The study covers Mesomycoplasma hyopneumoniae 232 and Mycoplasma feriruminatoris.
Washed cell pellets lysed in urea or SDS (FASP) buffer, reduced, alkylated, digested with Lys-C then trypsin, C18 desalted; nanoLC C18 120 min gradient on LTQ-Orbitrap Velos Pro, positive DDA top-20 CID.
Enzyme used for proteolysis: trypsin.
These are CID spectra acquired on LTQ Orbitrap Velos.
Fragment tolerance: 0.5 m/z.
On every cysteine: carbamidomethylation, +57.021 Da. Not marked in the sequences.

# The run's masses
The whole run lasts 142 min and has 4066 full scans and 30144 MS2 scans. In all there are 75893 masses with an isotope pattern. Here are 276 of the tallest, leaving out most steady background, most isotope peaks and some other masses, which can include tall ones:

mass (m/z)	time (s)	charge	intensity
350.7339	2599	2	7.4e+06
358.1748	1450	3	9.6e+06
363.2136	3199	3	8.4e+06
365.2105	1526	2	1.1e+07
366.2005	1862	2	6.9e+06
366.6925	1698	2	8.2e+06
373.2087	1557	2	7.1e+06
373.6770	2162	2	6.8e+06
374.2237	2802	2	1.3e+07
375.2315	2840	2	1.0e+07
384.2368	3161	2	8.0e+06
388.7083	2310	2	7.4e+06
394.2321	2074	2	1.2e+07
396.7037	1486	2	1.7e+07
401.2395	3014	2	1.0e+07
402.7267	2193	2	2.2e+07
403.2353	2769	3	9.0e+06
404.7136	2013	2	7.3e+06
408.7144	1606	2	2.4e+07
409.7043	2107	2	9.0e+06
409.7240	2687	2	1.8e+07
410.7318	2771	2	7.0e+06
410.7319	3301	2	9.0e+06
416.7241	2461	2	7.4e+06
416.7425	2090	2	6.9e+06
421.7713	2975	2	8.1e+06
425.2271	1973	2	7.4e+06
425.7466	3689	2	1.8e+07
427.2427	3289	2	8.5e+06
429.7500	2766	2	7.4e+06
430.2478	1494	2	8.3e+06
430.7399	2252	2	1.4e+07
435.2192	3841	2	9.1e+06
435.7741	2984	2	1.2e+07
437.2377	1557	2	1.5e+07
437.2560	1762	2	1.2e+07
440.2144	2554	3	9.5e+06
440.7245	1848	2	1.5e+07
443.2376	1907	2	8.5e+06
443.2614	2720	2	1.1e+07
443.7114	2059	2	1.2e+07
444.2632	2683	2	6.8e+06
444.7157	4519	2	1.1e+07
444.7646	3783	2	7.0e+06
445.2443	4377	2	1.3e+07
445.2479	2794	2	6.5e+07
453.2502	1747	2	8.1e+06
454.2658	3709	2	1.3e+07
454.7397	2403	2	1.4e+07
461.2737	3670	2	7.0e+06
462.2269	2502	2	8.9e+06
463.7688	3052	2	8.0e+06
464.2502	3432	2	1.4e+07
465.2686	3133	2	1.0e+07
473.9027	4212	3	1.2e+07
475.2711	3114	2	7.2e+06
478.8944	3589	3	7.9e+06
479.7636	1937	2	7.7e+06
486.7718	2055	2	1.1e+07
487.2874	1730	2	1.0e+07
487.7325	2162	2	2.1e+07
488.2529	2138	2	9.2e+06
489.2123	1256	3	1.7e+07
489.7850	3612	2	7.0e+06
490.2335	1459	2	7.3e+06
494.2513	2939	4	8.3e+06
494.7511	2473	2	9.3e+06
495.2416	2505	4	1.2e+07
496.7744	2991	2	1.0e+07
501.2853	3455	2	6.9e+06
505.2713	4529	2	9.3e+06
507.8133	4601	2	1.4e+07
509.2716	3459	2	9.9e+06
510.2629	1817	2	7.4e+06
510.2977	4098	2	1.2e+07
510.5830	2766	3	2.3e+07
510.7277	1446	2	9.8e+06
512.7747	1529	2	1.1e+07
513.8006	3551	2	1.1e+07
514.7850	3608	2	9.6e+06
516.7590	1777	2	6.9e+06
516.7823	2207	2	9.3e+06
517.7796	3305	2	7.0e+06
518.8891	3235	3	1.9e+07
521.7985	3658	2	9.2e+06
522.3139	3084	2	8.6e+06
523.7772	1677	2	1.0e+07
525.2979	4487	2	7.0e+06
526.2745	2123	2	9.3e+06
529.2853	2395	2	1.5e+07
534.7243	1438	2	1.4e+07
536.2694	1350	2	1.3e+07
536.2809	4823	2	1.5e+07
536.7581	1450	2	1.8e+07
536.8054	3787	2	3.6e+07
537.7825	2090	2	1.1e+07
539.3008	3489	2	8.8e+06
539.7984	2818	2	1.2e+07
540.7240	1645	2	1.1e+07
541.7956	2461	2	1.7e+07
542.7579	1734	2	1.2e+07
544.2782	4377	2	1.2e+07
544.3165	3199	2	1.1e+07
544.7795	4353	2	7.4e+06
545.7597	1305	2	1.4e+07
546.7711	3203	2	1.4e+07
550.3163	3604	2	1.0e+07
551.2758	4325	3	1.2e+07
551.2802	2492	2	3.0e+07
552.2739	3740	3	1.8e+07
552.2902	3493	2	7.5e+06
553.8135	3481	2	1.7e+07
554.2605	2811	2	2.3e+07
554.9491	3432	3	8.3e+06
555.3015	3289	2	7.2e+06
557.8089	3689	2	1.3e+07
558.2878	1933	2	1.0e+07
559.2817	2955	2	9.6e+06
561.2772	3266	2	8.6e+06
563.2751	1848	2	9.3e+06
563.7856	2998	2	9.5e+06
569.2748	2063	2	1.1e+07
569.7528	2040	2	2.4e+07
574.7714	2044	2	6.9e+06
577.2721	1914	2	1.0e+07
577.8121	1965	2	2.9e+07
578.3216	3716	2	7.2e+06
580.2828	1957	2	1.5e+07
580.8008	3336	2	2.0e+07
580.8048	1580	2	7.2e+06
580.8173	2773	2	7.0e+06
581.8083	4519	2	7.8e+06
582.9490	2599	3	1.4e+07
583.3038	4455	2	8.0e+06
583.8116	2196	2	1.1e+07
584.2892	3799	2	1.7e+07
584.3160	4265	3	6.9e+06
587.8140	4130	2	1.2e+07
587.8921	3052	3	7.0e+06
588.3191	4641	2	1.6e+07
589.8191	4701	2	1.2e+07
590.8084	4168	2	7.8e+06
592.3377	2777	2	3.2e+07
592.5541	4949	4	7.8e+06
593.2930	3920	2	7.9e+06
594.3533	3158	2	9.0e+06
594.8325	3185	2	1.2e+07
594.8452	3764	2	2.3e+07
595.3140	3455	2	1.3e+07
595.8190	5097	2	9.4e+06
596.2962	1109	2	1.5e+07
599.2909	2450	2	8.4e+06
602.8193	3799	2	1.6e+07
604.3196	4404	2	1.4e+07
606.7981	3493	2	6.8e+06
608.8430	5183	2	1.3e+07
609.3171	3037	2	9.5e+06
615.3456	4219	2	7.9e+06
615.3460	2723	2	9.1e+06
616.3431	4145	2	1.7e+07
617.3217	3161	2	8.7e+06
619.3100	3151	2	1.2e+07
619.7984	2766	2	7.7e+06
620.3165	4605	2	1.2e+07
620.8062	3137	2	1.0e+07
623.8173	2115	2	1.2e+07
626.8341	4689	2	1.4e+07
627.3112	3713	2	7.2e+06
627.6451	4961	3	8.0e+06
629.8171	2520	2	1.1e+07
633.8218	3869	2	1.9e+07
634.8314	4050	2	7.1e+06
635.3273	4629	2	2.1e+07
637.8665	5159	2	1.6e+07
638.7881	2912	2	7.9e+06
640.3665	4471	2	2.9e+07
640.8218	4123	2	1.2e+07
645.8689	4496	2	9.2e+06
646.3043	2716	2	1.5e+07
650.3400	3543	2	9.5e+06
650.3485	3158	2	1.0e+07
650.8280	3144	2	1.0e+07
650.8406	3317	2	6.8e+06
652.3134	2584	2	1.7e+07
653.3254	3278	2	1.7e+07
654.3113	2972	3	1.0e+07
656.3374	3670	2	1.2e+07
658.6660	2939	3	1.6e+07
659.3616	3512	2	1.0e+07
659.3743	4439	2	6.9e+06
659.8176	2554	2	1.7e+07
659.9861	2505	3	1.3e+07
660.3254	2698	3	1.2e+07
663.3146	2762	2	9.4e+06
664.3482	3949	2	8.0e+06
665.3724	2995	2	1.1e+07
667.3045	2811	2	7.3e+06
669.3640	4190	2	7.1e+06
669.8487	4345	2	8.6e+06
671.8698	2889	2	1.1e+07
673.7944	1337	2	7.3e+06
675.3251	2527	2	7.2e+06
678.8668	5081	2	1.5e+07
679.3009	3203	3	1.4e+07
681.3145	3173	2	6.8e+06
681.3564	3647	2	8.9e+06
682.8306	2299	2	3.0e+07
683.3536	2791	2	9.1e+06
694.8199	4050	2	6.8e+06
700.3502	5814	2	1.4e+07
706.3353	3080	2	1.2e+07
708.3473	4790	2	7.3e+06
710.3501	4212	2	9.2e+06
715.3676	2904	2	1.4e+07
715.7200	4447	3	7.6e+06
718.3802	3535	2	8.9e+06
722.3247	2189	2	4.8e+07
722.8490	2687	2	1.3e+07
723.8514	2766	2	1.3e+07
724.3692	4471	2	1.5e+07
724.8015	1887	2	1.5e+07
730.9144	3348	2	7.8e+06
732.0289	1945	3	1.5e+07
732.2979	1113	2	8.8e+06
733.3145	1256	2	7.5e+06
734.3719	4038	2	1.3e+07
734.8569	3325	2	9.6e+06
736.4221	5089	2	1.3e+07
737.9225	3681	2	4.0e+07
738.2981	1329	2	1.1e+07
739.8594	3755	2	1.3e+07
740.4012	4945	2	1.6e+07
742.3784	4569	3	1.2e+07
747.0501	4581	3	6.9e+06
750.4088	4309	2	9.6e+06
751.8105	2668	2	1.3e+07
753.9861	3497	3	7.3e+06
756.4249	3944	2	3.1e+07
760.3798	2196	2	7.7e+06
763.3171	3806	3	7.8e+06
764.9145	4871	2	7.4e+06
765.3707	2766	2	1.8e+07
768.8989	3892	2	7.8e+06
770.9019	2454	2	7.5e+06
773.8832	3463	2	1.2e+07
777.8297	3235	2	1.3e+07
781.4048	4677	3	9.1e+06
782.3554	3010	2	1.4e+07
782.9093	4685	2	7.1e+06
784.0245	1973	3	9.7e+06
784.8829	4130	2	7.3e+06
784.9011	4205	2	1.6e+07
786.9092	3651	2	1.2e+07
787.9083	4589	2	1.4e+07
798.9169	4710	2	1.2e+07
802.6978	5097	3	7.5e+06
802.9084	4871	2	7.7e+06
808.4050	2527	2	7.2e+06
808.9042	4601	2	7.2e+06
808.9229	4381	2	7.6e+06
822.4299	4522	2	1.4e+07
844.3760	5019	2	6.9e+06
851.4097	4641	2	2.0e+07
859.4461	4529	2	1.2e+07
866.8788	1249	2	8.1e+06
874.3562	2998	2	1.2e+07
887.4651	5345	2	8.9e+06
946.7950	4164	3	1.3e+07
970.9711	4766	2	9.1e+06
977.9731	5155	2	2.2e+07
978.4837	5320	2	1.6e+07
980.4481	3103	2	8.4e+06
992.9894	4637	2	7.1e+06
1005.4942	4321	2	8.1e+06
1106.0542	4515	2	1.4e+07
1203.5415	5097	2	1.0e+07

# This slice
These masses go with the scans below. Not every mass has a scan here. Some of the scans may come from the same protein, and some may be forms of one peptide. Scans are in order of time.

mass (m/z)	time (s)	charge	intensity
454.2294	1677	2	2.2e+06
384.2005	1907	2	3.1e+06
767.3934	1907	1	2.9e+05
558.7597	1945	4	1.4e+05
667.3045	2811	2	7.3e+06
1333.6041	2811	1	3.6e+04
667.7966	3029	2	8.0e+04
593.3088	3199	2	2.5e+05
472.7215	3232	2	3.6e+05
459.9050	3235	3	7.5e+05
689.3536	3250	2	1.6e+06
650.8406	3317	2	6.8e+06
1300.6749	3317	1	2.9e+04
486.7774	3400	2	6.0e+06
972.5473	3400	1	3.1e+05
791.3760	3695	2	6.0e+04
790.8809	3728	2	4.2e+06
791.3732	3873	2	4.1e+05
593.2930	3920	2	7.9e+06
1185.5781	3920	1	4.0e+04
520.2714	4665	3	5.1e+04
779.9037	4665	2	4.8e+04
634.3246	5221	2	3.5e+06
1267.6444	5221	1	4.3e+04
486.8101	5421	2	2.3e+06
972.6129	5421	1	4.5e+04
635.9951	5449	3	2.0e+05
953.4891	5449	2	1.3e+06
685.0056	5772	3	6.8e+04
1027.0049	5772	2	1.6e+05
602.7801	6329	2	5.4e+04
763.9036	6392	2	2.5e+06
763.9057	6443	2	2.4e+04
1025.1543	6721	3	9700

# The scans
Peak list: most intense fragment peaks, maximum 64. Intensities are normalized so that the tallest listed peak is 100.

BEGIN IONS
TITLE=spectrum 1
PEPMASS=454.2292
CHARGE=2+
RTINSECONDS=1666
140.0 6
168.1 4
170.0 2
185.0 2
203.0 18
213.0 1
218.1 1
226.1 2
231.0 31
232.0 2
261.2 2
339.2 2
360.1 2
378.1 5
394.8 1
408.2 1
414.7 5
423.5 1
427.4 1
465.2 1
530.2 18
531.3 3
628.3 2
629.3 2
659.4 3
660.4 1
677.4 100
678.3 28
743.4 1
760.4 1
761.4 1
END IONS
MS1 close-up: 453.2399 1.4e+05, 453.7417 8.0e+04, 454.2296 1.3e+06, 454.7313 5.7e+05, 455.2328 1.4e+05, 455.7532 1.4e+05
Proposed sequence: TEFSPQAK
Assignment confidence: 99%
From: Uncharacterized protein (mhp493, Q600G2, Mesomycoplasma hyopneumoniae)
Peak labels:
203.0: a2
231.0: b2
378.1: b3
530.2: y5
531.3: y5 isotope
659.4: y6-H2O
660.4: y6-H2O isotope
677.4: y6
678.3: y6 isotope

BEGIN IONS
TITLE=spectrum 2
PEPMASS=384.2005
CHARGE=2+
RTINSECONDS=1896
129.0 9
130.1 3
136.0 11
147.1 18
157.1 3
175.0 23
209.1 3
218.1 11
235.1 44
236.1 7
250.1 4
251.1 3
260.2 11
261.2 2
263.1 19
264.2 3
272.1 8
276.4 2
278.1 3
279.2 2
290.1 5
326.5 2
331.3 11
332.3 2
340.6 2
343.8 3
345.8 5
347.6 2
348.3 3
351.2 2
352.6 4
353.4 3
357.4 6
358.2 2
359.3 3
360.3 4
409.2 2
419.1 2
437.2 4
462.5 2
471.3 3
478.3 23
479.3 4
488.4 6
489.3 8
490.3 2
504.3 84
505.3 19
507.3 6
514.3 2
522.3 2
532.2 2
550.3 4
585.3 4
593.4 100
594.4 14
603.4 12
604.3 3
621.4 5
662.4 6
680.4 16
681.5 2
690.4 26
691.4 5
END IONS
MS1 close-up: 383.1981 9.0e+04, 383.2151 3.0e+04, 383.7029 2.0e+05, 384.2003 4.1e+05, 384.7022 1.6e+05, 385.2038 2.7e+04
Proposed sequence: SSDFIAK
Assignment confidence: 99%
From: Uncharacterized protein (mhp493, Q600G2, Mesomycoplasma hyopneumoniae)
Peak labels:
147.1: a2 or y1
157.1: b2-H2O
175.0: b2
218.1: y2
272.1: b3-H2O
290.1: b3
331.3: y3
409.2: a4
419.1: b4-H2O
437.2: b4
478.3: y4
479.3: y4 isotope
522.3: a5
532.2: b5-H2O
550.3: b5
593.4: y5
594.4: y5 isotope
603.4: b6-H2O
604.3: b6-H2O isotope
621.4: b6
662.4: y6-H2O
680.4: y6
681.5: y6 isotope

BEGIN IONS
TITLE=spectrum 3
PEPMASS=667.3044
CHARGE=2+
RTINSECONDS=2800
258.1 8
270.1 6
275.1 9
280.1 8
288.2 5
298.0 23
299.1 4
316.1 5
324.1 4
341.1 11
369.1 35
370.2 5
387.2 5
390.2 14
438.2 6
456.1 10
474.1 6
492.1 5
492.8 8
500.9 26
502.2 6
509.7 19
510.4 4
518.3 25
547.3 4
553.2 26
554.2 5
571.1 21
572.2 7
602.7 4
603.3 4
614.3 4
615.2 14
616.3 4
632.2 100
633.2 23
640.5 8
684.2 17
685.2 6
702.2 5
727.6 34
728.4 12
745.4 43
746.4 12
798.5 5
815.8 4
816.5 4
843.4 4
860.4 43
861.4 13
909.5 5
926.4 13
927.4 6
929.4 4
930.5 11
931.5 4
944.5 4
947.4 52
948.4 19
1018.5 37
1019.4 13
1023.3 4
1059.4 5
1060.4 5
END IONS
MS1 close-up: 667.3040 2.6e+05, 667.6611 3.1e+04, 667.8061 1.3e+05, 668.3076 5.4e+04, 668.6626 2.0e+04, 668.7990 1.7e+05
Proposed sequence: EWASDLNQDQK
Assignment confidence: 99%
From: Uncharacterized protein (mhp493, Q600G2, Mesomycoplasma hyopneumoniae)
Peak labels:
258.1: y2-NH3
275.1: y2
288.2: a2
298.0: b2-H2O
316.1: b2
369.1: b3-H2O
370.2: b3-H2O isotope
387.2: b3
390.2: y3
456.1: b4-H2O
474.1: b4
500.9: y9-H2O++
509.7: y9++
518.3: y4
571.1: b5-H2O
572.2: b5-H2O isotope
614.3: y5-H2O
615.2: y5-NH3
616.3: y5-NH3 isotope
632.2: y5
633.2: y5 isotope
684.2: b6-H2O
685.2: b6-H2O isotope
702.2: b6
745.4: y6
746.4: y6 isotope
816.5: b7
843.4: y7-NH3
860.4: y7
861.4: y7 isotope
926.4: b8-H2O
929.4: y8-H2O
930.5: y8-NH3
931.5: y8-NH3 isotope
944.5: b8
947.4: y8
948.4: y8 isotope
1018.5: y9
1019.4: y9 isotope
1059.4: b9
1060.4: b9 isotope

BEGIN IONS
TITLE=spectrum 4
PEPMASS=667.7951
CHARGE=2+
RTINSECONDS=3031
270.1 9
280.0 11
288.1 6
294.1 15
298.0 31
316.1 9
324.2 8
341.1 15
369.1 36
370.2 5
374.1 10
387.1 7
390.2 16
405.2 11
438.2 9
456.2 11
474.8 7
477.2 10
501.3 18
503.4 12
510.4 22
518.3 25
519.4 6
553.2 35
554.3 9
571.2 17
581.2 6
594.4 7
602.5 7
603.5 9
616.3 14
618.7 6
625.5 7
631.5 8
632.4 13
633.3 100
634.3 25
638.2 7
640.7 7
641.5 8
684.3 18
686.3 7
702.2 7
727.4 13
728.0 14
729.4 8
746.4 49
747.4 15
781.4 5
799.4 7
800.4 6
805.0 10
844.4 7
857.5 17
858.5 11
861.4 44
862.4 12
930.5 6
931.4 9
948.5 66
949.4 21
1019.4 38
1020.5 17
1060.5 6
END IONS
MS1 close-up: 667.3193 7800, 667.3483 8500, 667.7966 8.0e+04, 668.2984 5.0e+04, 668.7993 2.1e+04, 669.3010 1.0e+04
Relative to scan 3, this peptide measures about 0.98 Da heavier. Recurring here: that scan's b2, b3, b6, y3 and y4.
Proposed sequence: EWASDLN[+0.9840]QDQK
Assignment confidence: 95%
From: Uncharacterized protein (mhp493, Q600G2, Mesomycoplasma hyopneumoniae)
Peak labels:
288.1: a2
298.0: b2-H2O
316.1: b2
369.1: b3-H2O
387.1: b3
390.2: y3
456.2: b4-H2O
474.8: y8++
510.4: y9++
518.3: y4
519.4: y4 isotope
571.2: b5-H2O
603.5: y10++
616.3: y5-NH3
633.3: y5
634.3: y5 isotope
684.3: b6-H2O
702.2: b6
729.4: y6-NH3
746.4: y6
747.4: y6 isotope
799.4: b7-H2O
844.4: y7-NH3
861.4: y7
862.4: y7 isotope
930.5: y8-H2O
931.4: y8-NH3
948.5: y8
949.4: y8 isotope
1019.4: y9
1020.5: y9 isotope
1060.5: b9

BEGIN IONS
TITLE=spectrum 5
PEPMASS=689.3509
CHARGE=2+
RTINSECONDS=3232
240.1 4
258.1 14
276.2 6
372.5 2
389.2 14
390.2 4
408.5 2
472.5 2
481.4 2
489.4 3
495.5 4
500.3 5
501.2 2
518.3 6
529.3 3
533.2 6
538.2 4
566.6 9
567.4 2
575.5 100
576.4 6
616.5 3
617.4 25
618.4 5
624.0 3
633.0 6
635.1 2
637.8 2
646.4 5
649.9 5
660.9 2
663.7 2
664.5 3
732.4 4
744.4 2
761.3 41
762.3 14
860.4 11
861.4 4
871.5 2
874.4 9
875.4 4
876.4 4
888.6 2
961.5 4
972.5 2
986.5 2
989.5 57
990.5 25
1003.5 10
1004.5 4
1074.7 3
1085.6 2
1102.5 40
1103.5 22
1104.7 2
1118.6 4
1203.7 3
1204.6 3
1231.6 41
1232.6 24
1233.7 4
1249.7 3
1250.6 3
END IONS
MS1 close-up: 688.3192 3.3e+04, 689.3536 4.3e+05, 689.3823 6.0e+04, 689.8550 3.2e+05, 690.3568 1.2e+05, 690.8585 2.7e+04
Proposed sequence: LDNFRDVEIEK
Assignment confidence: 99%
From: Uncharacterized protein (mhp493, Q600G2, Mesomycoplasma hyopneumoniae)
Peak labels:
258.1: y2-H2O
276.2: y2
389.2: y3
390.2: y3 isotope
500.3: y4-H2O
518.3: y4
575.5: y9++
617.4: y5
633.0: y10++
646.4: b5
732.4: y6
744.4: b6-NH3
761.3: b6
762.3: b6 isotope
860.4: b7
861.4: b7 isotope
871.5: y7-NH3
888.6: y7
972.5: b8-NH3
989.5: b8
990.5: b8 isotope
1085.6: b9-NH3
1102.5: b9
1103.5: b9 isotope
1231.6: b10
1232.6: b10 isotope

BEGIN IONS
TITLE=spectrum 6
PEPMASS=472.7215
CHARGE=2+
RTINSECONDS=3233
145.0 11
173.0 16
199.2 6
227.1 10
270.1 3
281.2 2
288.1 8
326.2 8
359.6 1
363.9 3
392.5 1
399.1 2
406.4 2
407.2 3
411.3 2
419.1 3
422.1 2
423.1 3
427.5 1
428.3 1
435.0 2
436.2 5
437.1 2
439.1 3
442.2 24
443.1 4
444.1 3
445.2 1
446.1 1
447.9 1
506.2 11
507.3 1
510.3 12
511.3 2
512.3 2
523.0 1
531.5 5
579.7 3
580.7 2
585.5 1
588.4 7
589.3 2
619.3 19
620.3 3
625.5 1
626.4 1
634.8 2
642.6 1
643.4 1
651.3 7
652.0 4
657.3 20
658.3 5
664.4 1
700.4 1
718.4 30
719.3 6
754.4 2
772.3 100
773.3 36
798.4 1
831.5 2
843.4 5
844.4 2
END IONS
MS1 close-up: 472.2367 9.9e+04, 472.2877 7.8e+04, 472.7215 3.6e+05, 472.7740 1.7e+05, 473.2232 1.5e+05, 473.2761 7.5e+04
Proposed sequence: TADFSFEK
Assignment confidence: 99%
From: Uncharacterized protein (mhp493, Q600G2, Mesomycoplasma hyopneumoniae)
Peak labels:
145.0: a2
173.0: b2
270.1: b3-H2O
288.1: b3
407.2: a4
423.1: y3
510.3: y4
511.3: y4 isotope
651.3: b6-H2O
657.3: y5
658.3: y5 isotope
754.4: y6-H2O
772.3: y6
773.3: y6 isotope
843.4: y7
844.4: y7 isotope

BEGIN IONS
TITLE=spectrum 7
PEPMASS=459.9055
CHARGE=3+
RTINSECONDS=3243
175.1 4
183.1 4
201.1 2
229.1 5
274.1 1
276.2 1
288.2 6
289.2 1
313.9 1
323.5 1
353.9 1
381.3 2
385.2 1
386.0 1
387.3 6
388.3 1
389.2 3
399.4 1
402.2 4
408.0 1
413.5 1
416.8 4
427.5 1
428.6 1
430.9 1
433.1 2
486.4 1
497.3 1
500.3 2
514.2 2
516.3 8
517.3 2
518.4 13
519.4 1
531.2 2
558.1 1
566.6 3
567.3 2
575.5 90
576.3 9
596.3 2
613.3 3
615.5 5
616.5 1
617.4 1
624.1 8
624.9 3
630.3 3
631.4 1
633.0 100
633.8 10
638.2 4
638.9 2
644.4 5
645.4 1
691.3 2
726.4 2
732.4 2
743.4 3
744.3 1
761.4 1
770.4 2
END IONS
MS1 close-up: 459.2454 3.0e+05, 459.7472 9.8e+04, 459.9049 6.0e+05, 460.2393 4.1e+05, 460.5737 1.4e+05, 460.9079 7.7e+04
Same neutral mass as scan 5, in a different charge state and at about the same time. Recurring here: scan 5's y3, y9++ and y10++.
Proposed sequence: LDNFRDVEIEK
Assignment confidence: 99%
From: Uncharacterized protein (mhp493, Q600G2, Mesomycoplasma hyopneumoniae)
Peak labels:
201.1: a2
229.1: b2
389.2: y3
500.3: y4-H2O
518.4: y4 or y8++
575.5: y9++
624.1: y10-H2O++
633.0: y10++
743.4: b6-H2O
744.3: b6-H2O isotope

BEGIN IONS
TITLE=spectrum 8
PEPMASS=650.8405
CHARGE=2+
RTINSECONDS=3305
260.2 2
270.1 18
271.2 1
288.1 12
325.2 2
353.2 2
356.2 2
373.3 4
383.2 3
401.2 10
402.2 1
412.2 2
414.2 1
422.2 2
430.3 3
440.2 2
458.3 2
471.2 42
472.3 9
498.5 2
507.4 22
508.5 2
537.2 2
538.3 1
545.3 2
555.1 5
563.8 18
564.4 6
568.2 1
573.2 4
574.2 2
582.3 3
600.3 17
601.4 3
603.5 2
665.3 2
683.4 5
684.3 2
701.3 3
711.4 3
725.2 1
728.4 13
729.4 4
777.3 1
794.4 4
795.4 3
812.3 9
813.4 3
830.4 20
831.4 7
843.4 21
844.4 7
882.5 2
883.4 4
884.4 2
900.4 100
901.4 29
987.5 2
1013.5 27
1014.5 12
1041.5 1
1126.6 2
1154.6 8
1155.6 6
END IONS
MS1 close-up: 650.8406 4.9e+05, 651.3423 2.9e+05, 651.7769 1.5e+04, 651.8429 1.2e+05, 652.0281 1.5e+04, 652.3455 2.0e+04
Proposed sequence: SSILGDQEPNIK
Assignment confidence: 99%
From: Uncharacterized protein (mhp493, Q600G2, Mesomycoplasma hyopneumoniae)
Peak labels:
270.1: b3-H2O
288.1: b3
373.3: a4
383.2: b4-H2O
401.2: b4
402.2: b4 isotope
422.2: y7++
430.3: a5
458.3: b5
471.2: y4
472.3: y4 isotope
507.4: y9++
563.8: y10++
573.2: b6
574.2: b6 isotope
582.3: y5-H2O
600.3: y5
601.4: y5 isotope
683.4: b7-H2O
701.3: b7
711.4: y6-NH3
728.4: y6
729.4: y6 isotope
812.3: b8-H2O
830.4: b8
831.4: b8 isotope
843.4: y7
844.4: y7 isotope
883.4: y8-NH3
884.4: y8-NH3 isotope
900.4: y8
901.4: y8 isotope
1013.5: y9
1014.5: y9 isotope
1041.5: b10
1154.6: b11
1155.6: b11 isotope

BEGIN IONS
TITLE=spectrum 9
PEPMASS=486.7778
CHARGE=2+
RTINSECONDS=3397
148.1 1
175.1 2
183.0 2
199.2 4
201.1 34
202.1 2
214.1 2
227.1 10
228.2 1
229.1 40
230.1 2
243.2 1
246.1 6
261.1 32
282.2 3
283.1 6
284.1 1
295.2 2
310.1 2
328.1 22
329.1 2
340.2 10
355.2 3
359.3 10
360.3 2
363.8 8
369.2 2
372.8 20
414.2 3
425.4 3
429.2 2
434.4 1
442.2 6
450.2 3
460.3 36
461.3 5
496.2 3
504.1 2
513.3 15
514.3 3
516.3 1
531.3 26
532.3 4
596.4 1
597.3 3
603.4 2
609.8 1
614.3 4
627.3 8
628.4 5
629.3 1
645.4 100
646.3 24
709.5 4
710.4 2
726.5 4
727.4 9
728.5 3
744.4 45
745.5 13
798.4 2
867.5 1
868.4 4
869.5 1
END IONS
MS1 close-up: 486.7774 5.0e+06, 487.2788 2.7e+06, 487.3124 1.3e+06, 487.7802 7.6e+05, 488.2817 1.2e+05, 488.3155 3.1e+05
Proposed sequence: DLVNATLAR
Assignment confidence: 99%
From: Uncharacterized protein (mhp493, Q600G2, Mesomycoplasma hyopneumoniae)
Peak labels:
175.1: y1
201.1: a2
229.1: b2
246.1: y2
310.1: b3-H2O
328.1: b3
359.3: y3
360.3: y3 isotope
372.8: y7++
460.3: y4
461.3: y4 isotope
496.2: b5-NH3
513.3: b5
531.3: y5
532.3: y5 isotope
597.3: b6-NH3
614.3: b6
627.3: y6-H2O
645.4: y6
646.3: y6 isotope
709.5: b7-H2O
726.5: y7-H2O
727.4: b7
728.5: b7 isotope
744.4: y7
745.5: y7 isotope
798.4: b8

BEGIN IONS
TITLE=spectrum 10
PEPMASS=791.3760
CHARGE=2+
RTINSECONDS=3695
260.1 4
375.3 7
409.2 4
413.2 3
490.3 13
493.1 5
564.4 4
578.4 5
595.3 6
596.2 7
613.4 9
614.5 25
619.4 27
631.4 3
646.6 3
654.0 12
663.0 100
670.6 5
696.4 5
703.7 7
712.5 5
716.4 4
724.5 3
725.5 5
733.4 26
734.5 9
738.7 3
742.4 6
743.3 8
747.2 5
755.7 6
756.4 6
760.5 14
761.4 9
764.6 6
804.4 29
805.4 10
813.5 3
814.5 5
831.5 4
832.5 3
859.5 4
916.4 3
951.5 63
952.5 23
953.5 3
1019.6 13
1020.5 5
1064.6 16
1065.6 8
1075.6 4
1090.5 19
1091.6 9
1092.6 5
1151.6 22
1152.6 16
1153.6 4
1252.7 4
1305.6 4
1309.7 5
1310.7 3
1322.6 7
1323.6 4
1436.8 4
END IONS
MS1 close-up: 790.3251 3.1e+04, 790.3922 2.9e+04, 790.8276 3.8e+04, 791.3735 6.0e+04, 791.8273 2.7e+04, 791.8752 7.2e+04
Proposed sequence: ASNGTSLFANEDDLK
Assignment confidence: 99%
From: Uncharacterized protein (mhp493, Q600G2, Mesomycoplasma hyopneumoniae) (or a close relative)
Peak labels:
260.1: y2
375.3: y3
413.2: b5-H2O
490.3: y4
613.4: b7-H2O
614.5: b7-NH3
619.4: y5
631.4: b7
712.5: y13++
716.4: y6-NH3
733.4: y6
734.5: y6 isotope
760.5: b8-H2O
804.4: y7
805.4: y7 isotope
831.5: b9-H2O
951.5: y8
952.5: y8 isotope
1064.6: y9
1065.6: y9 isotope
1075.6: b11-NH3
1092.6: b11
1151.6: y10
1152.6: y10 isotope
1252.7: y11
1305.6: b13-NH3
1309.7: y12
1310.7: y12 isotope
1322.6: b13
1323.6: b13 isotope

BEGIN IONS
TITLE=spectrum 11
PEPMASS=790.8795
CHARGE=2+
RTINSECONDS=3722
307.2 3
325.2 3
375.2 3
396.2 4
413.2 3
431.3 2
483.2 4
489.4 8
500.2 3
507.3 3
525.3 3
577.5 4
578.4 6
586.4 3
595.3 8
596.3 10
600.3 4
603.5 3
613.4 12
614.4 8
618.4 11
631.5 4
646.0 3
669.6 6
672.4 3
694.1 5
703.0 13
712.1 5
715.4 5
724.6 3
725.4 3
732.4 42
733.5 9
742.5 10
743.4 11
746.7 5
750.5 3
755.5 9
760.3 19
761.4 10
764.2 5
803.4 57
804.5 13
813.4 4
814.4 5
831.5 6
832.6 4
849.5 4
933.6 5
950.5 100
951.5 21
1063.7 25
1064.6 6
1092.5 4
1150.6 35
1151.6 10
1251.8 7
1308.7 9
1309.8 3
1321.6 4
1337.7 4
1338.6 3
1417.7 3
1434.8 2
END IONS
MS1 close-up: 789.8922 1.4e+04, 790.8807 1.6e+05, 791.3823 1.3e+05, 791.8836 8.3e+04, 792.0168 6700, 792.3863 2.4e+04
Proposed sequence: ASNGTSLFANENDLK
Assignment confidence: 99%
From: Uncharacterized protein (mhp493, Q600G2, Mesomycoplasma hyopneumoniae)
Peak labels:
375.2: y3
413.2: b5-H2O
431.3: b5
489.4: y4
500.2: b6-H2O
600.3: y5-H2O
603.5: a7
613.4: b7-H2O
618.4: y5
631.5: b7
703.0: y13-H2O++
712.1: y13++
715.4: y6-NH3
732.4: y6
733.5: y6 isotope
750.5: a8
755.5: y14++
760.3: b8-H2O
803.4: y7
804.5: y7 isotope
831.5: b9-H2O
849.5: b9
933.6: y8-NH3
950.5: y8
951.5: y8 isotope
1063.7: y9
1092.5: b11
1150.6: y10
1151.6: y10 isotope
1251.8: y11
1308.7: y12
1309.8: y12 isotope
1321.6: b13
1417.7: b14-NH3
1434.8: b14

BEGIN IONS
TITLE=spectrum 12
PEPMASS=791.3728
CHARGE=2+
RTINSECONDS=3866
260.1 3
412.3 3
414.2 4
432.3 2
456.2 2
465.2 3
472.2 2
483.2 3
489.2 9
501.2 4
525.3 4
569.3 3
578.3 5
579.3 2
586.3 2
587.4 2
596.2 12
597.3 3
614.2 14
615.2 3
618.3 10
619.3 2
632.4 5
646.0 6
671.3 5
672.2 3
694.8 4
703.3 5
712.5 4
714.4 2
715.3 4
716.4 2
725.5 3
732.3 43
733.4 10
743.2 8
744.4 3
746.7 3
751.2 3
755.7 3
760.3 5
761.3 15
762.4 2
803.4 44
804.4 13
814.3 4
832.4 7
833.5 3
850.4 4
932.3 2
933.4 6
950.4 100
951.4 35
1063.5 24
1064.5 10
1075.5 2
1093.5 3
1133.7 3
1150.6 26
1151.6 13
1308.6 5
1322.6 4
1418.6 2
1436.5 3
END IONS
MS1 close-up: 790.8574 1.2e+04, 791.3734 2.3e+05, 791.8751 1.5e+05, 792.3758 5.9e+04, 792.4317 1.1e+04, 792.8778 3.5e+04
Same precursor as scan 10, but 3 min later. Shared peaks include that scan's b13, y2, y5, y7, y8, y9 and y13++.
Proposed sequence: ASNGTSLFANEDDLK
Assignment confidence: 99%
From: Uncharacterized protein (mhp493, Q600G2, Mesomycoplasma hyopneumoniae) (or a close relative)
Peak labels:
260.1: y2
414.2: b5-NH3
472.2: y4-H2O
501.2: b6-NH3
614.2: b7-NH3
615.2: b7-NH3 isotope
619.3: y5
712.5: y13++
715.3: y6-H2O
760.3: b8-H2O
761.3: b8-NH3
762.4: b8-NH3 isotope
804.4: y7
832.4: b9-NH3
833.5: b9-NH3 isotope
933.4: y8-H2O
951.4: y8
1064.5: y9
1075.5: b11-NH3
1322.6: b13
1418.6: b14-NH3

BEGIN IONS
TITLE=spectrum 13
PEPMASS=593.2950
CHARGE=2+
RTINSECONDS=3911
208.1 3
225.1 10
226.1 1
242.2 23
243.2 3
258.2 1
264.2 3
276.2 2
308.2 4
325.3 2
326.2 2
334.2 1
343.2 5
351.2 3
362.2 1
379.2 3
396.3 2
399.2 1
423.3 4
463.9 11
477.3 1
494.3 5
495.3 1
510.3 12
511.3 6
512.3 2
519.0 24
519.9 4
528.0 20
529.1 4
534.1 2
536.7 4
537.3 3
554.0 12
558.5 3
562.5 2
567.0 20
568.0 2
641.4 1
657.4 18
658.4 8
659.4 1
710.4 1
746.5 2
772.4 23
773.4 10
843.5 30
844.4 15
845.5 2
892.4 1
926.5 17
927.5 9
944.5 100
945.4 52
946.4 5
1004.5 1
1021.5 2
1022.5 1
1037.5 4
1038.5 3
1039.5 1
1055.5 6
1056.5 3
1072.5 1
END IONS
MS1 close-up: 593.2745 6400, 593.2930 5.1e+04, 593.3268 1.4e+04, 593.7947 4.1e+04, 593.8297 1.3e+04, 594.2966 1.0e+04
Against scan 6, the neutral mass is about 241.15 Da heavier. Shared peaks include that scan's y3, y4, y5, y6 and y7.
Proposed sequence: LQTADFSFEK
Assignment confidence: 99%
From: Uncharacterized protein (mhp493, Q600G2, Mesomycoplasma hyopneumoniae)
Peak labels:
225.1: b2-NH3
242.2: b2
325.3: b3-H2O
343.2: b3
396.3: b4-H2O
423.3: y3
463.9: y8-H2O++
510.3: y4
528.0: y9-H2O++
657.4: y5
772.4: y6
773.4: y6 isotope
843.5: y7
844.4: y7 isotope
926.5: y8-H2O
944.5: y8
945.4: y8 isotope
1021.5: b9-H2O
1055.5: y9-NH3
1056.5: y9-NH3 isotope

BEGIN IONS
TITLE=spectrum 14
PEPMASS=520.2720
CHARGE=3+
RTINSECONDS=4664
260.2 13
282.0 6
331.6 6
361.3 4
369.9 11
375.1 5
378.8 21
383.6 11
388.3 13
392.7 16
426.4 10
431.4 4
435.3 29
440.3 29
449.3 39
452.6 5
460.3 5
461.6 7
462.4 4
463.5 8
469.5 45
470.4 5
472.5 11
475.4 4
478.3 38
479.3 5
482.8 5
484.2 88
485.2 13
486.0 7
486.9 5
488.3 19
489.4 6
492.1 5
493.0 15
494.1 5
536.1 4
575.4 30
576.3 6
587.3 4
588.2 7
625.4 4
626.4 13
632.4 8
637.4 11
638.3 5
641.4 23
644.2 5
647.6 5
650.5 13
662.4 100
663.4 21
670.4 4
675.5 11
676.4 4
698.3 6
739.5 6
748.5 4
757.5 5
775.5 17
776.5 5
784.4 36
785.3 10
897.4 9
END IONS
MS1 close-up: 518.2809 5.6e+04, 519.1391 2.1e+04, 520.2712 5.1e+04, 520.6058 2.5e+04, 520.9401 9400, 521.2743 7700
Proposed sequence: YKDETFLSSIDLK
Assignment confidence: 99%
From: Uncharacterized protein (mhp493, Q600G2, Mesomycoplasma hyopneumoniae)
Peak labels:
260.2: y2
388.3: y7++
392.7: b6++
440.3: b7-H2O++
449.3: b7++
488.3: y4
489.4: y4 isotope
493.0: b8++
575.4: y5
576.3: y5 isotope
637.4: b5
638.3: b5 isotope
641.4: b11-H2O++
650.5: b11++
662.4: y6
663.4: y6 isotope
757.5: y7-H2O
775.5: y7
776.5: y7 isotope
784.4: b6
785.3: b6 isotope
897.4: b7

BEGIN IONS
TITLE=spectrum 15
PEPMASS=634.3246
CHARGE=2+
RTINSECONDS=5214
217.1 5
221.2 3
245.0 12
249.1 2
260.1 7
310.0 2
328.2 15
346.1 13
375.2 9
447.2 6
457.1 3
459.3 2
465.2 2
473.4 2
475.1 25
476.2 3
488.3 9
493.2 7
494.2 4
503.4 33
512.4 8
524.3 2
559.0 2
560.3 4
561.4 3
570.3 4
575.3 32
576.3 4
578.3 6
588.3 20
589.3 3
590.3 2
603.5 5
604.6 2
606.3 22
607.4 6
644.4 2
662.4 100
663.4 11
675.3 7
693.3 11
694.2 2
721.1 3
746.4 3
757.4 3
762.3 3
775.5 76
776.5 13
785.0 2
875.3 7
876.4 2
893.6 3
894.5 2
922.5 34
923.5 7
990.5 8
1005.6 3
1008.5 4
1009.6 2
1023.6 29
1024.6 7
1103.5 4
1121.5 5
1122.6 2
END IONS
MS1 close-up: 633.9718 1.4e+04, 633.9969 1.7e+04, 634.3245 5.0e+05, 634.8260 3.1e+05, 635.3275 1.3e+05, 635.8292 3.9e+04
Relative to scan 14, this peptide measures about 291.16 Da lighter. Recurring here: that scan's y2, y4, y5, y6 and y7. Moved by the same mass: that scan's b5 to 346.1 (b3 here), b6 to 493.2 (b4 here), b7 to 606.3 (b5 here).
Proposed sequence: DETFLSSIDLK
Assignment confidence: 99%
From: Uncharacterized protein (mhp493, Q600G2, Mesomycoplasma hyopneumoniae)
Peak labels:
217.1: a2
245.0: b2
260.1: y2
328.2: b3-H2O
346.1: b3
375.2: y3
475.1: b4-H2O
488.3: y4
493.2: b4
503.4: y9-H2O++
512.4: y9++
575.3: y5
576.3: y5 isotope
578.3: a5
588.3: b5-H2O
589.3: b5-H2O isotope
606.3: b5
607.4: b5 isotope
644.4: y6-H2O
662.4: y6
663.4: y6 isotope
675.3: b6-H2O
693.3: b6
694.2: b6 isotope
757.4: y7-H2O
762.3: b7-H2O
775.5: y7
776.5: y7 isotope
875.3: b8-H2O
876.4: b8-H2O isotope
922.5: y8
923.5: y8 isotope
990.5: b9-H2O
1005.6: y9-H2O
1008.5: b9
1009.6: b9 isotope
1023.6: y9
1024.6: y9 isotope
1103.5: b10-H2O
1121.5: b10
1122.6: b10 isotope

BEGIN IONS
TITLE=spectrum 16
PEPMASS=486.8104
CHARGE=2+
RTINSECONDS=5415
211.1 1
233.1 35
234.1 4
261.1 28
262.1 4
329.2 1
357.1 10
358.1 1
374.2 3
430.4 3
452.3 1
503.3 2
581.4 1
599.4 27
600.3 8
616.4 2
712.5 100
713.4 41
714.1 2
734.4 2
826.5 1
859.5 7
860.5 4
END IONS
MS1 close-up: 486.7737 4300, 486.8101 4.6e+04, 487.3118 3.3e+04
Proposed sequence: LFIELPIK
Assignment confidence: 99%
From: Uncharacterized protein (mhp493, Q600G2, Mesomycoplasma hyopneumoniae)
Peak labels:
233.1: a2
261.1: b2
357.1: y6++ or y3
374.2: b3
430.4: y7++
503.3: b4
581.4: y5-H2O
599.4: y5
600.3: y5 isotope
616.4: b5
712.5: y6
826.5: b7
859.5: y7
860.5: y7 isotope

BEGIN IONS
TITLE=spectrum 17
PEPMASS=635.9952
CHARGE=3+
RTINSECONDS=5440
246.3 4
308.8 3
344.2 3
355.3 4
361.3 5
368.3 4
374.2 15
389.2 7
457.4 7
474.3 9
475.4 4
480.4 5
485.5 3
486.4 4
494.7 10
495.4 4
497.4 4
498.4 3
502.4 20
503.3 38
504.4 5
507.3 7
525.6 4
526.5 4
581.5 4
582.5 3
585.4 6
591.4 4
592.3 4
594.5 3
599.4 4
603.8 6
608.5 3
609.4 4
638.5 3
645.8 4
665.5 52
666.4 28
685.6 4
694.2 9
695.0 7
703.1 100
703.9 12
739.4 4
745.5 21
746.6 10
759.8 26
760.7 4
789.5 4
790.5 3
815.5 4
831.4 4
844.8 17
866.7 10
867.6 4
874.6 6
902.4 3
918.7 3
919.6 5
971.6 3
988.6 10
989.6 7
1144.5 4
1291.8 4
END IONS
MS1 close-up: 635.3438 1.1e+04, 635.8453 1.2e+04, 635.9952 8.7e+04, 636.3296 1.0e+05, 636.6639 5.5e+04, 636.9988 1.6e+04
Proposed sequence: AFGLLYPGVNEELEQAR
Assignment confidence: 99%
From: Uncharacterized protein (mhp493, Q600G2, Mesomycoplasma hyopneumoniae)
Peak labels:
246.3: y2
308.8: y5++
361.3: a4
374.2: y3
389.2: b4
474.3: a5
494.7: y8++
502.4: b5
503.3: y4
504.4: y4 isotope
581.5: b11++
599.4: y5-NH3
665.5: b6
666.4: b6 isotope
703.1: y12++
745.5: y6
746.6: y6 isotope
759.8: y13++
844.8: y15++
866.7: b16++
874.6: y7
918.7: b9
988.6: y8
989.6: y8 isotope
1144.5: y10

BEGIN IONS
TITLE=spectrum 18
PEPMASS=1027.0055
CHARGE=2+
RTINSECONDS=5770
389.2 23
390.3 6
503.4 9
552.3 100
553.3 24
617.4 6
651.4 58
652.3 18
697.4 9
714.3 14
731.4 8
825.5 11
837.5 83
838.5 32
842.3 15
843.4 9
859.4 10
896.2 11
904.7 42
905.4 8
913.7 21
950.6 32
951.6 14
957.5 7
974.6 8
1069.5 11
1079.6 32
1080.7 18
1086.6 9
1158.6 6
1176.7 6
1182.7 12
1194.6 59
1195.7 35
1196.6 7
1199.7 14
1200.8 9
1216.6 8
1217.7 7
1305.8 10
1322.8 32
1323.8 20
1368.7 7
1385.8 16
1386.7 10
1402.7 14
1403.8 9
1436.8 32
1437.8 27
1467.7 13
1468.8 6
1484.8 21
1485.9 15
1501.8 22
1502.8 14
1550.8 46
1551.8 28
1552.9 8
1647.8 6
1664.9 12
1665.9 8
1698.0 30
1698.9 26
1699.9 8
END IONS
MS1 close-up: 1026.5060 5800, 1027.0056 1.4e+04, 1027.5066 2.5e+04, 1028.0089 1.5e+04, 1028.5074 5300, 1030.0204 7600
Proposed sequence: LNQFNNQDELWVYLEK
Assignment confidence: 99%
From: Uncharacterized protein (mhp493, Q600G2, Mesomycoplasma hyopneumoniae)
Peak labels:
389.2: y3
390.3: y3 isotope
503.4: b4
552.3: y4
553.3: y4 isotope
617.4: b5
651.4: y5
652.3: y5 isotope
714.3: b6-NH3
731.4: b6
837.5: y6
838.5: y6 isotope
842.3: b7-NH3
843.4: b7-NH3 isotope
859.4: b7
904.7: y14-H2O++
913.7: y14++
950.6: y7
951.6: y7 isotope
957.5: b8-NH3
974.6: b8
1079.6: y8
1080.7: y8 isotope
1086.6: b9-NH3
1176.7: y9-H2O
1194.6: y9
1195.7: y9 isotope
1216.6: b10
1217.7: b10 isotope
1305.8: y10-NH3
1322.8: y10
1323.8: y10 isotope
1402.7: b11
1403.8: b11 isotope
1436.8: y11
1437.8: y11 isotope
1484.8: b12-NH3
1485.9: b12-NH3 isotope
1501.8: b12
1502.8: b12 isotope
1550.8: y12
1551.8: y12 isotope
1647.8: b13-NH3
1664.9: b13
1665.9: b13 isotope
1698.0: y13
1698.9: y13 isotope

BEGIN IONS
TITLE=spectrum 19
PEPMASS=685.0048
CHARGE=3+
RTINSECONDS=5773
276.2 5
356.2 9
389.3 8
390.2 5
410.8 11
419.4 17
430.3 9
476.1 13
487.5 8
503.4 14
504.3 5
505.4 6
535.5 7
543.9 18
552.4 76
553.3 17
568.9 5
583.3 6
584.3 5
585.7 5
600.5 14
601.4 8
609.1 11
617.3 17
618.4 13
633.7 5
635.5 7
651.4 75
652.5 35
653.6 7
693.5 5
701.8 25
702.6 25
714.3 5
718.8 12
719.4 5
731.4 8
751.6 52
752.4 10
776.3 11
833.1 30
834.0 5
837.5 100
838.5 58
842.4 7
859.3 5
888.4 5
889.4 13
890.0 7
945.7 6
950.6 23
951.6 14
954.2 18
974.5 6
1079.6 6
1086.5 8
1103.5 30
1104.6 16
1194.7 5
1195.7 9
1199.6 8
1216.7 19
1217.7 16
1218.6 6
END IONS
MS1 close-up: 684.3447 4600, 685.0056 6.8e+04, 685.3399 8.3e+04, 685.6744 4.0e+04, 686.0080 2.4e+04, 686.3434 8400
The same neutral mass as scan 18, at another charge and at about the same time. Shared peaks include that scan's b10, y3, y4, y5, y6, y7, y8 and y9.
Proposed sequence: LNQFNNQDELWVYLEK
Assignment confidence: 99%
From: Uncharacterized protein (mhp493, Q600G2, Mesomycoplasma hyopneumoniae)
Peak labels:
276.2: y2
356.2: b3
389.3: y3
419.4: y6++
430.3: b7++
476.1: y7++
503.4: b4
504.3: b4 isotope
552.4: y4
553.3: y4 isotope
609.1: b10++
617.3: b5
651.4: y5
652.5: y5 isotope
701.8: b11++
714.3: b6-NH3
718.8: y11++
731.4: b6
751.6: b12++
776.3: y12++
833.1: b13++
837.5: y6
838.5: y6 isotope
842.4: b7-NH3
889.4: b14++
950.6: y7
951.6: y7 isotope
954.2: b15++
974.5: b8
1079.6: y8
1103.5: b9
1104.6: b9 isotope
1194.7: y9
1199.6: b10-NH3
1216.7: b10
1217.7: b10 isotope

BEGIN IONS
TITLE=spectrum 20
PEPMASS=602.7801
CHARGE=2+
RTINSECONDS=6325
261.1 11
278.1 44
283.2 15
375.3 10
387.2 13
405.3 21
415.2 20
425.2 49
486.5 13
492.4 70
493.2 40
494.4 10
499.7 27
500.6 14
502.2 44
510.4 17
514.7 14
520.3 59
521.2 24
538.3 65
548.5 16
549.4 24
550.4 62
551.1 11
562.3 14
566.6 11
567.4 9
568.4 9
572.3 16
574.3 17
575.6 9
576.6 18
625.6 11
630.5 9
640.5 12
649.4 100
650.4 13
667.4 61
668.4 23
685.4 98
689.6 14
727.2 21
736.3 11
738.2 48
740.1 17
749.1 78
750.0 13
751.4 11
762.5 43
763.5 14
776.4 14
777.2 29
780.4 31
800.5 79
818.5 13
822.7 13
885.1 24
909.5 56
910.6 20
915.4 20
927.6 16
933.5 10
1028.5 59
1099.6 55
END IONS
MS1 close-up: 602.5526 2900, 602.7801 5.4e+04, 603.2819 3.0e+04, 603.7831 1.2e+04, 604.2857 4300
Proposed sequence: YNFLFDDLAS
Assignment confidence: 99%
From: Uncharacterized protein (mhp493, Q600G2, Mesomycoplasma hyopneumoniae)
Peak labels:
261.1: b2-NH3
278.1: b2
387.2: y4-H2O
405.3: y4
425.2: b3
510.4: a4
520.3: y5
538.3: b4
667.4: y6
668.4: y6 isotope
685.4: b5
780.4: y7
800.5: b6
915.4: b7
927.6: y8
1028.5: b8
1099.6: b9

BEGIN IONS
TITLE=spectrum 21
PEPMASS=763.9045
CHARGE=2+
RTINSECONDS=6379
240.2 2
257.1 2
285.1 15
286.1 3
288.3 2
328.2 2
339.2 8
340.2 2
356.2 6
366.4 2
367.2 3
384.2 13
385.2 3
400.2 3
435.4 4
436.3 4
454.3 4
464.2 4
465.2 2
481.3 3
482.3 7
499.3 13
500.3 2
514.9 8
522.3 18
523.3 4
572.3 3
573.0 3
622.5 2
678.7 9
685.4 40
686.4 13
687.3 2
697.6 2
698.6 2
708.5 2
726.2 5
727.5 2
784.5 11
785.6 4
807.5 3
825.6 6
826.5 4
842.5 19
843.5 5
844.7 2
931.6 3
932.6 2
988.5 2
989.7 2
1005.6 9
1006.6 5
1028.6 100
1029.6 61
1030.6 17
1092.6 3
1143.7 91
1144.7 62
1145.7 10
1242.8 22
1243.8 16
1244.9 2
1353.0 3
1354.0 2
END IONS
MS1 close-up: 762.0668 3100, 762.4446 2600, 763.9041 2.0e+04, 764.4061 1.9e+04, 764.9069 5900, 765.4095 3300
Proposed sequence: GNLVDPFVYSFIR
Assignment confidence: 99%
From: Uncharacterized protein (mhp493, Q600G2, Mesomycoplasma hyopneumoniae)
Peak labels:
257.1: a3
285.1: b3
288.3: y2
356.2: a4
366.4: b4-H2O
367.2: b4-NH3
384.2: b4
385.2: b4 isotope
435.4: y3
481.3: b5-H2O
482.3: b5-NH3
499.3: b5
500.3: b5 isotope
514.9: y8++
522.3: y4
523.3: y4 isotope
572.3: y9++
678.7: y11++
685.4: y5
686.4: y5 isotope
784.5: y6
785.6: y6 isotope
825.6: b8-NH3
826.5: b8-NH3 isotope
842.5: b8
843.5: b8 isotope
931.6: y7
932.6: y7 isotope
988.5: b9-NH3
1005.6: b9
1006.6: b9 isotope
1028.6: y8
1029.6: y8 isotope
1092.6: b10
1143.7: y9
1144.7: y9 isotope
1242.8: y10
1243.8: y10 isotope

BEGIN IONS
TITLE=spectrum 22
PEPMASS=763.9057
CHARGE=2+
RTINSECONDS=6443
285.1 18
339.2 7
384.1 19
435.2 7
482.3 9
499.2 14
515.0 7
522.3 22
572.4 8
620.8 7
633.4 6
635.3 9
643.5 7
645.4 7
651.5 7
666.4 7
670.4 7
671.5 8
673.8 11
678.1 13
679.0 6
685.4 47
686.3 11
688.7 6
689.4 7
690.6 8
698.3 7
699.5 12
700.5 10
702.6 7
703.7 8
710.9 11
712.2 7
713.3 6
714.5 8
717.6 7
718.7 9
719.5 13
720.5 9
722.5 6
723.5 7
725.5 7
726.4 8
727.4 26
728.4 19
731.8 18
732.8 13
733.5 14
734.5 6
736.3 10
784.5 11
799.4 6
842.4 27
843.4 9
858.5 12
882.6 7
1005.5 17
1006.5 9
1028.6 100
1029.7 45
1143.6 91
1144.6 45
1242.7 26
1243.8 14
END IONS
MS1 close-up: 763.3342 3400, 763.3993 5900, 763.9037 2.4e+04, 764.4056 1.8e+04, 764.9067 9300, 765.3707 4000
The same precursor as scan 21. Shared peaks include that scan's y4, y5, y6, y8, y8++, y9, y9++ and y10.
Proposed sequence: GNLVDPFVYSFIR
Assignment confidence: 99%
From: Uncharacterized protein (mhp493, Q600G2, Mesomycoplasma hyopneumoniae)
Peak labels:
285.1: b3
384.1: b4
435.2: y3
482.3: b5-NH3
499.2: b5
515.0: y8++
522.3: y4
572.4: y9++
685.4: y5
686.3: y5 isotope
725.5: b7-H2O
726.4: b7-NH3
784.5: y6
842.4: b8
843.4: b8 isotope
1005.5: b9
1006.5: b9 isotope
1028.6: y8
1029.7: y8 isotope
1143.6: y9
1144.6: y9 isotope
1242.7: y10
1243.8: y10 isotope

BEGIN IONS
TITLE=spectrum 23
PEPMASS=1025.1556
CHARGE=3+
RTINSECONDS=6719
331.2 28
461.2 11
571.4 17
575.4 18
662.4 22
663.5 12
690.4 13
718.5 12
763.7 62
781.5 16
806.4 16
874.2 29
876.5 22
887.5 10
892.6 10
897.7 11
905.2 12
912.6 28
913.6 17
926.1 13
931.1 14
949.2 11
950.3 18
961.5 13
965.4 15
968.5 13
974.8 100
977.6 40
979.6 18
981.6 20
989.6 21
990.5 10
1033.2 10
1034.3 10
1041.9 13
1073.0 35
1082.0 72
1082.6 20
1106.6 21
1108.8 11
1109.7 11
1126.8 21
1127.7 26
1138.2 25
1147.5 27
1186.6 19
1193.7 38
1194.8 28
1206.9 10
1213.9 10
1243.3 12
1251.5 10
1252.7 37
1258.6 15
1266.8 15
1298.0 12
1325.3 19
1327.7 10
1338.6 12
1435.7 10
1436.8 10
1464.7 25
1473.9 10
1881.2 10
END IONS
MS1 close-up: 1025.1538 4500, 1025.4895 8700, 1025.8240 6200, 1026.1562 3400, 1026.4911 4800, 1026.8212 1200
Proposed sequence: DQLDVDLLDVSDYFGGQSETITSNSQVK
Assignment confidence: 99%
From: Uncharacterized protein (mhp493, Q600G2, Mesomycoplasma hyopneumoniae)
Peak labels:
461.2: y4
571.4: b5
575.4: y5
662.4: y6
663.5: y6 isotope
718.5: y14++
763.7: y7
781.5: b7-H2O
876.5: y8
912.6: b8
913.6: b8 isotope
931.1: y17++
974.8: y18++
977.6: y9
1082.0: y20++
1106.6: y10
1109.7: b10-NH3
1126.8: b10
1138.2: y21++
1193.7: y11
1206.9: b22++
1243.3: y23-H2O++
1435.7: y14
1436.8: y14 isotope
1473.9: b13-H2O

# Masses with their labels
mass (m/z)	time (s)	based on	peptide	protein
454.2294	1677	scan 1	TEFSPQAK	mhp493
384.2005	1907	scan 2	SSDFIAK	mhp493
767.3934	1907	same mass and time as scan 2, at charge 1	SSDFIAK	mhp493
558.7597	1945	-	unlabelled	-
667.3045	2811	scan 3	EWASDLNQDQK	mhp493
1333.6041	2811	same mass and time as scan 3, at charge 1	EWASDLNQDQK	mhp493
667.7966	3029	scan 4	EWASDLN[+0.9840]QDQK	mhp493
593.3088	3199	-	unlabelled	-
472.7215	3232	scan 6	TADFSFEK	mhp493
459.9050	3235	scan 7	LDNFRDVEIEK	mhp493
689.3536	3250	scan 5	LDNFRDVEIEK	mhp493
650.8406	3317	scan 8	SSILGDQEPNIK	mhp493
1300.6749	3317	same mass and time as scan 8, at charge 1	SSILGDQEPNIK	mhp493
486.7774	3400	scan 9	DLVNATLAR	mhp493
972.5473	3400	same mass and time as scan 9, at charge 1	DLVNATLAR	mhp493
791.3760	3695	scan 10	ASNGTSLFANEDDLK	mhp493 (or a close relative)
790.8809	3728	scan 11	ASNGTSLFANENDLK	mhp493
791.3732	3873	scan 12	ASNGTSLFANEDDLK	mhp493 (or a close relative)
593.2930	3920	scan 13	LQTADFSFEK	mhp493
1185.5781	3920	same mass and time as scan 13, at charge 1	LQTADFSFEK	mhp493
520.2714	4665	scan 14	YKDETFLSSIDLK	mhp493
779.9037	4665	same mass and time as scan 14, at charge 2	YKDETFLSSIDLK	mhp493
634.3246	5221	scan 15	DETFLSSIDLK	mhp493
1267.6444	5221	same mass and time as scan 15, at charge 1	DETFLSSIDLK	mhp493
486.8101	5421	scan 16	LFIELPIK	mhp493
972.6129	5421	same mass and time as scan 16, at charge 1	LFIELPIK	mhp493
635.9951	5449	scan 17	AFGLLYPGVNEELEQAR	mhp493
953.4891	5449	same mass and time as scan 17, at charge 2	AFGLLYPGVNEELEQAR	mhp493
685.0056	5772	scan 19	LNQFNNQDELWVYLEK	mhp493
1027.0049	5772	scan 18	LNQFNNQDELWVYLEK	mhp493
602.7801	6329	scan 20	YNFLFDDLAS	mhp493
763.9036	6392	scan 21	GNLVDPFVYSFIR	mhp493
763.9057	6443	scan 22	GNLVDPFVYSFIR	mhp493
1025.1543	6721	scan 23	DQLDVDLLDVSDYFGGQSETITSNSQVK	mhp493

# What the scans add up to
- Scans 1, 2, 3, 4, 5, 6, 7, 8, 9, 10, 11, 12, 13, 14, 15, 16, 17, 18, 19, 20, 21, 22 and 23: 18 peptides of Uncharacterized protein (mhp493, Q600G2, Mesomycoplasma hyopneumoniae). These scans cover residues 196-218, 231-253, 260-270, 278-285, 293-348, 401-409, 418-427, 449-456, 461-472 and 483-510 of its 1879 residues. 1 of the peptides could also come from a close relative.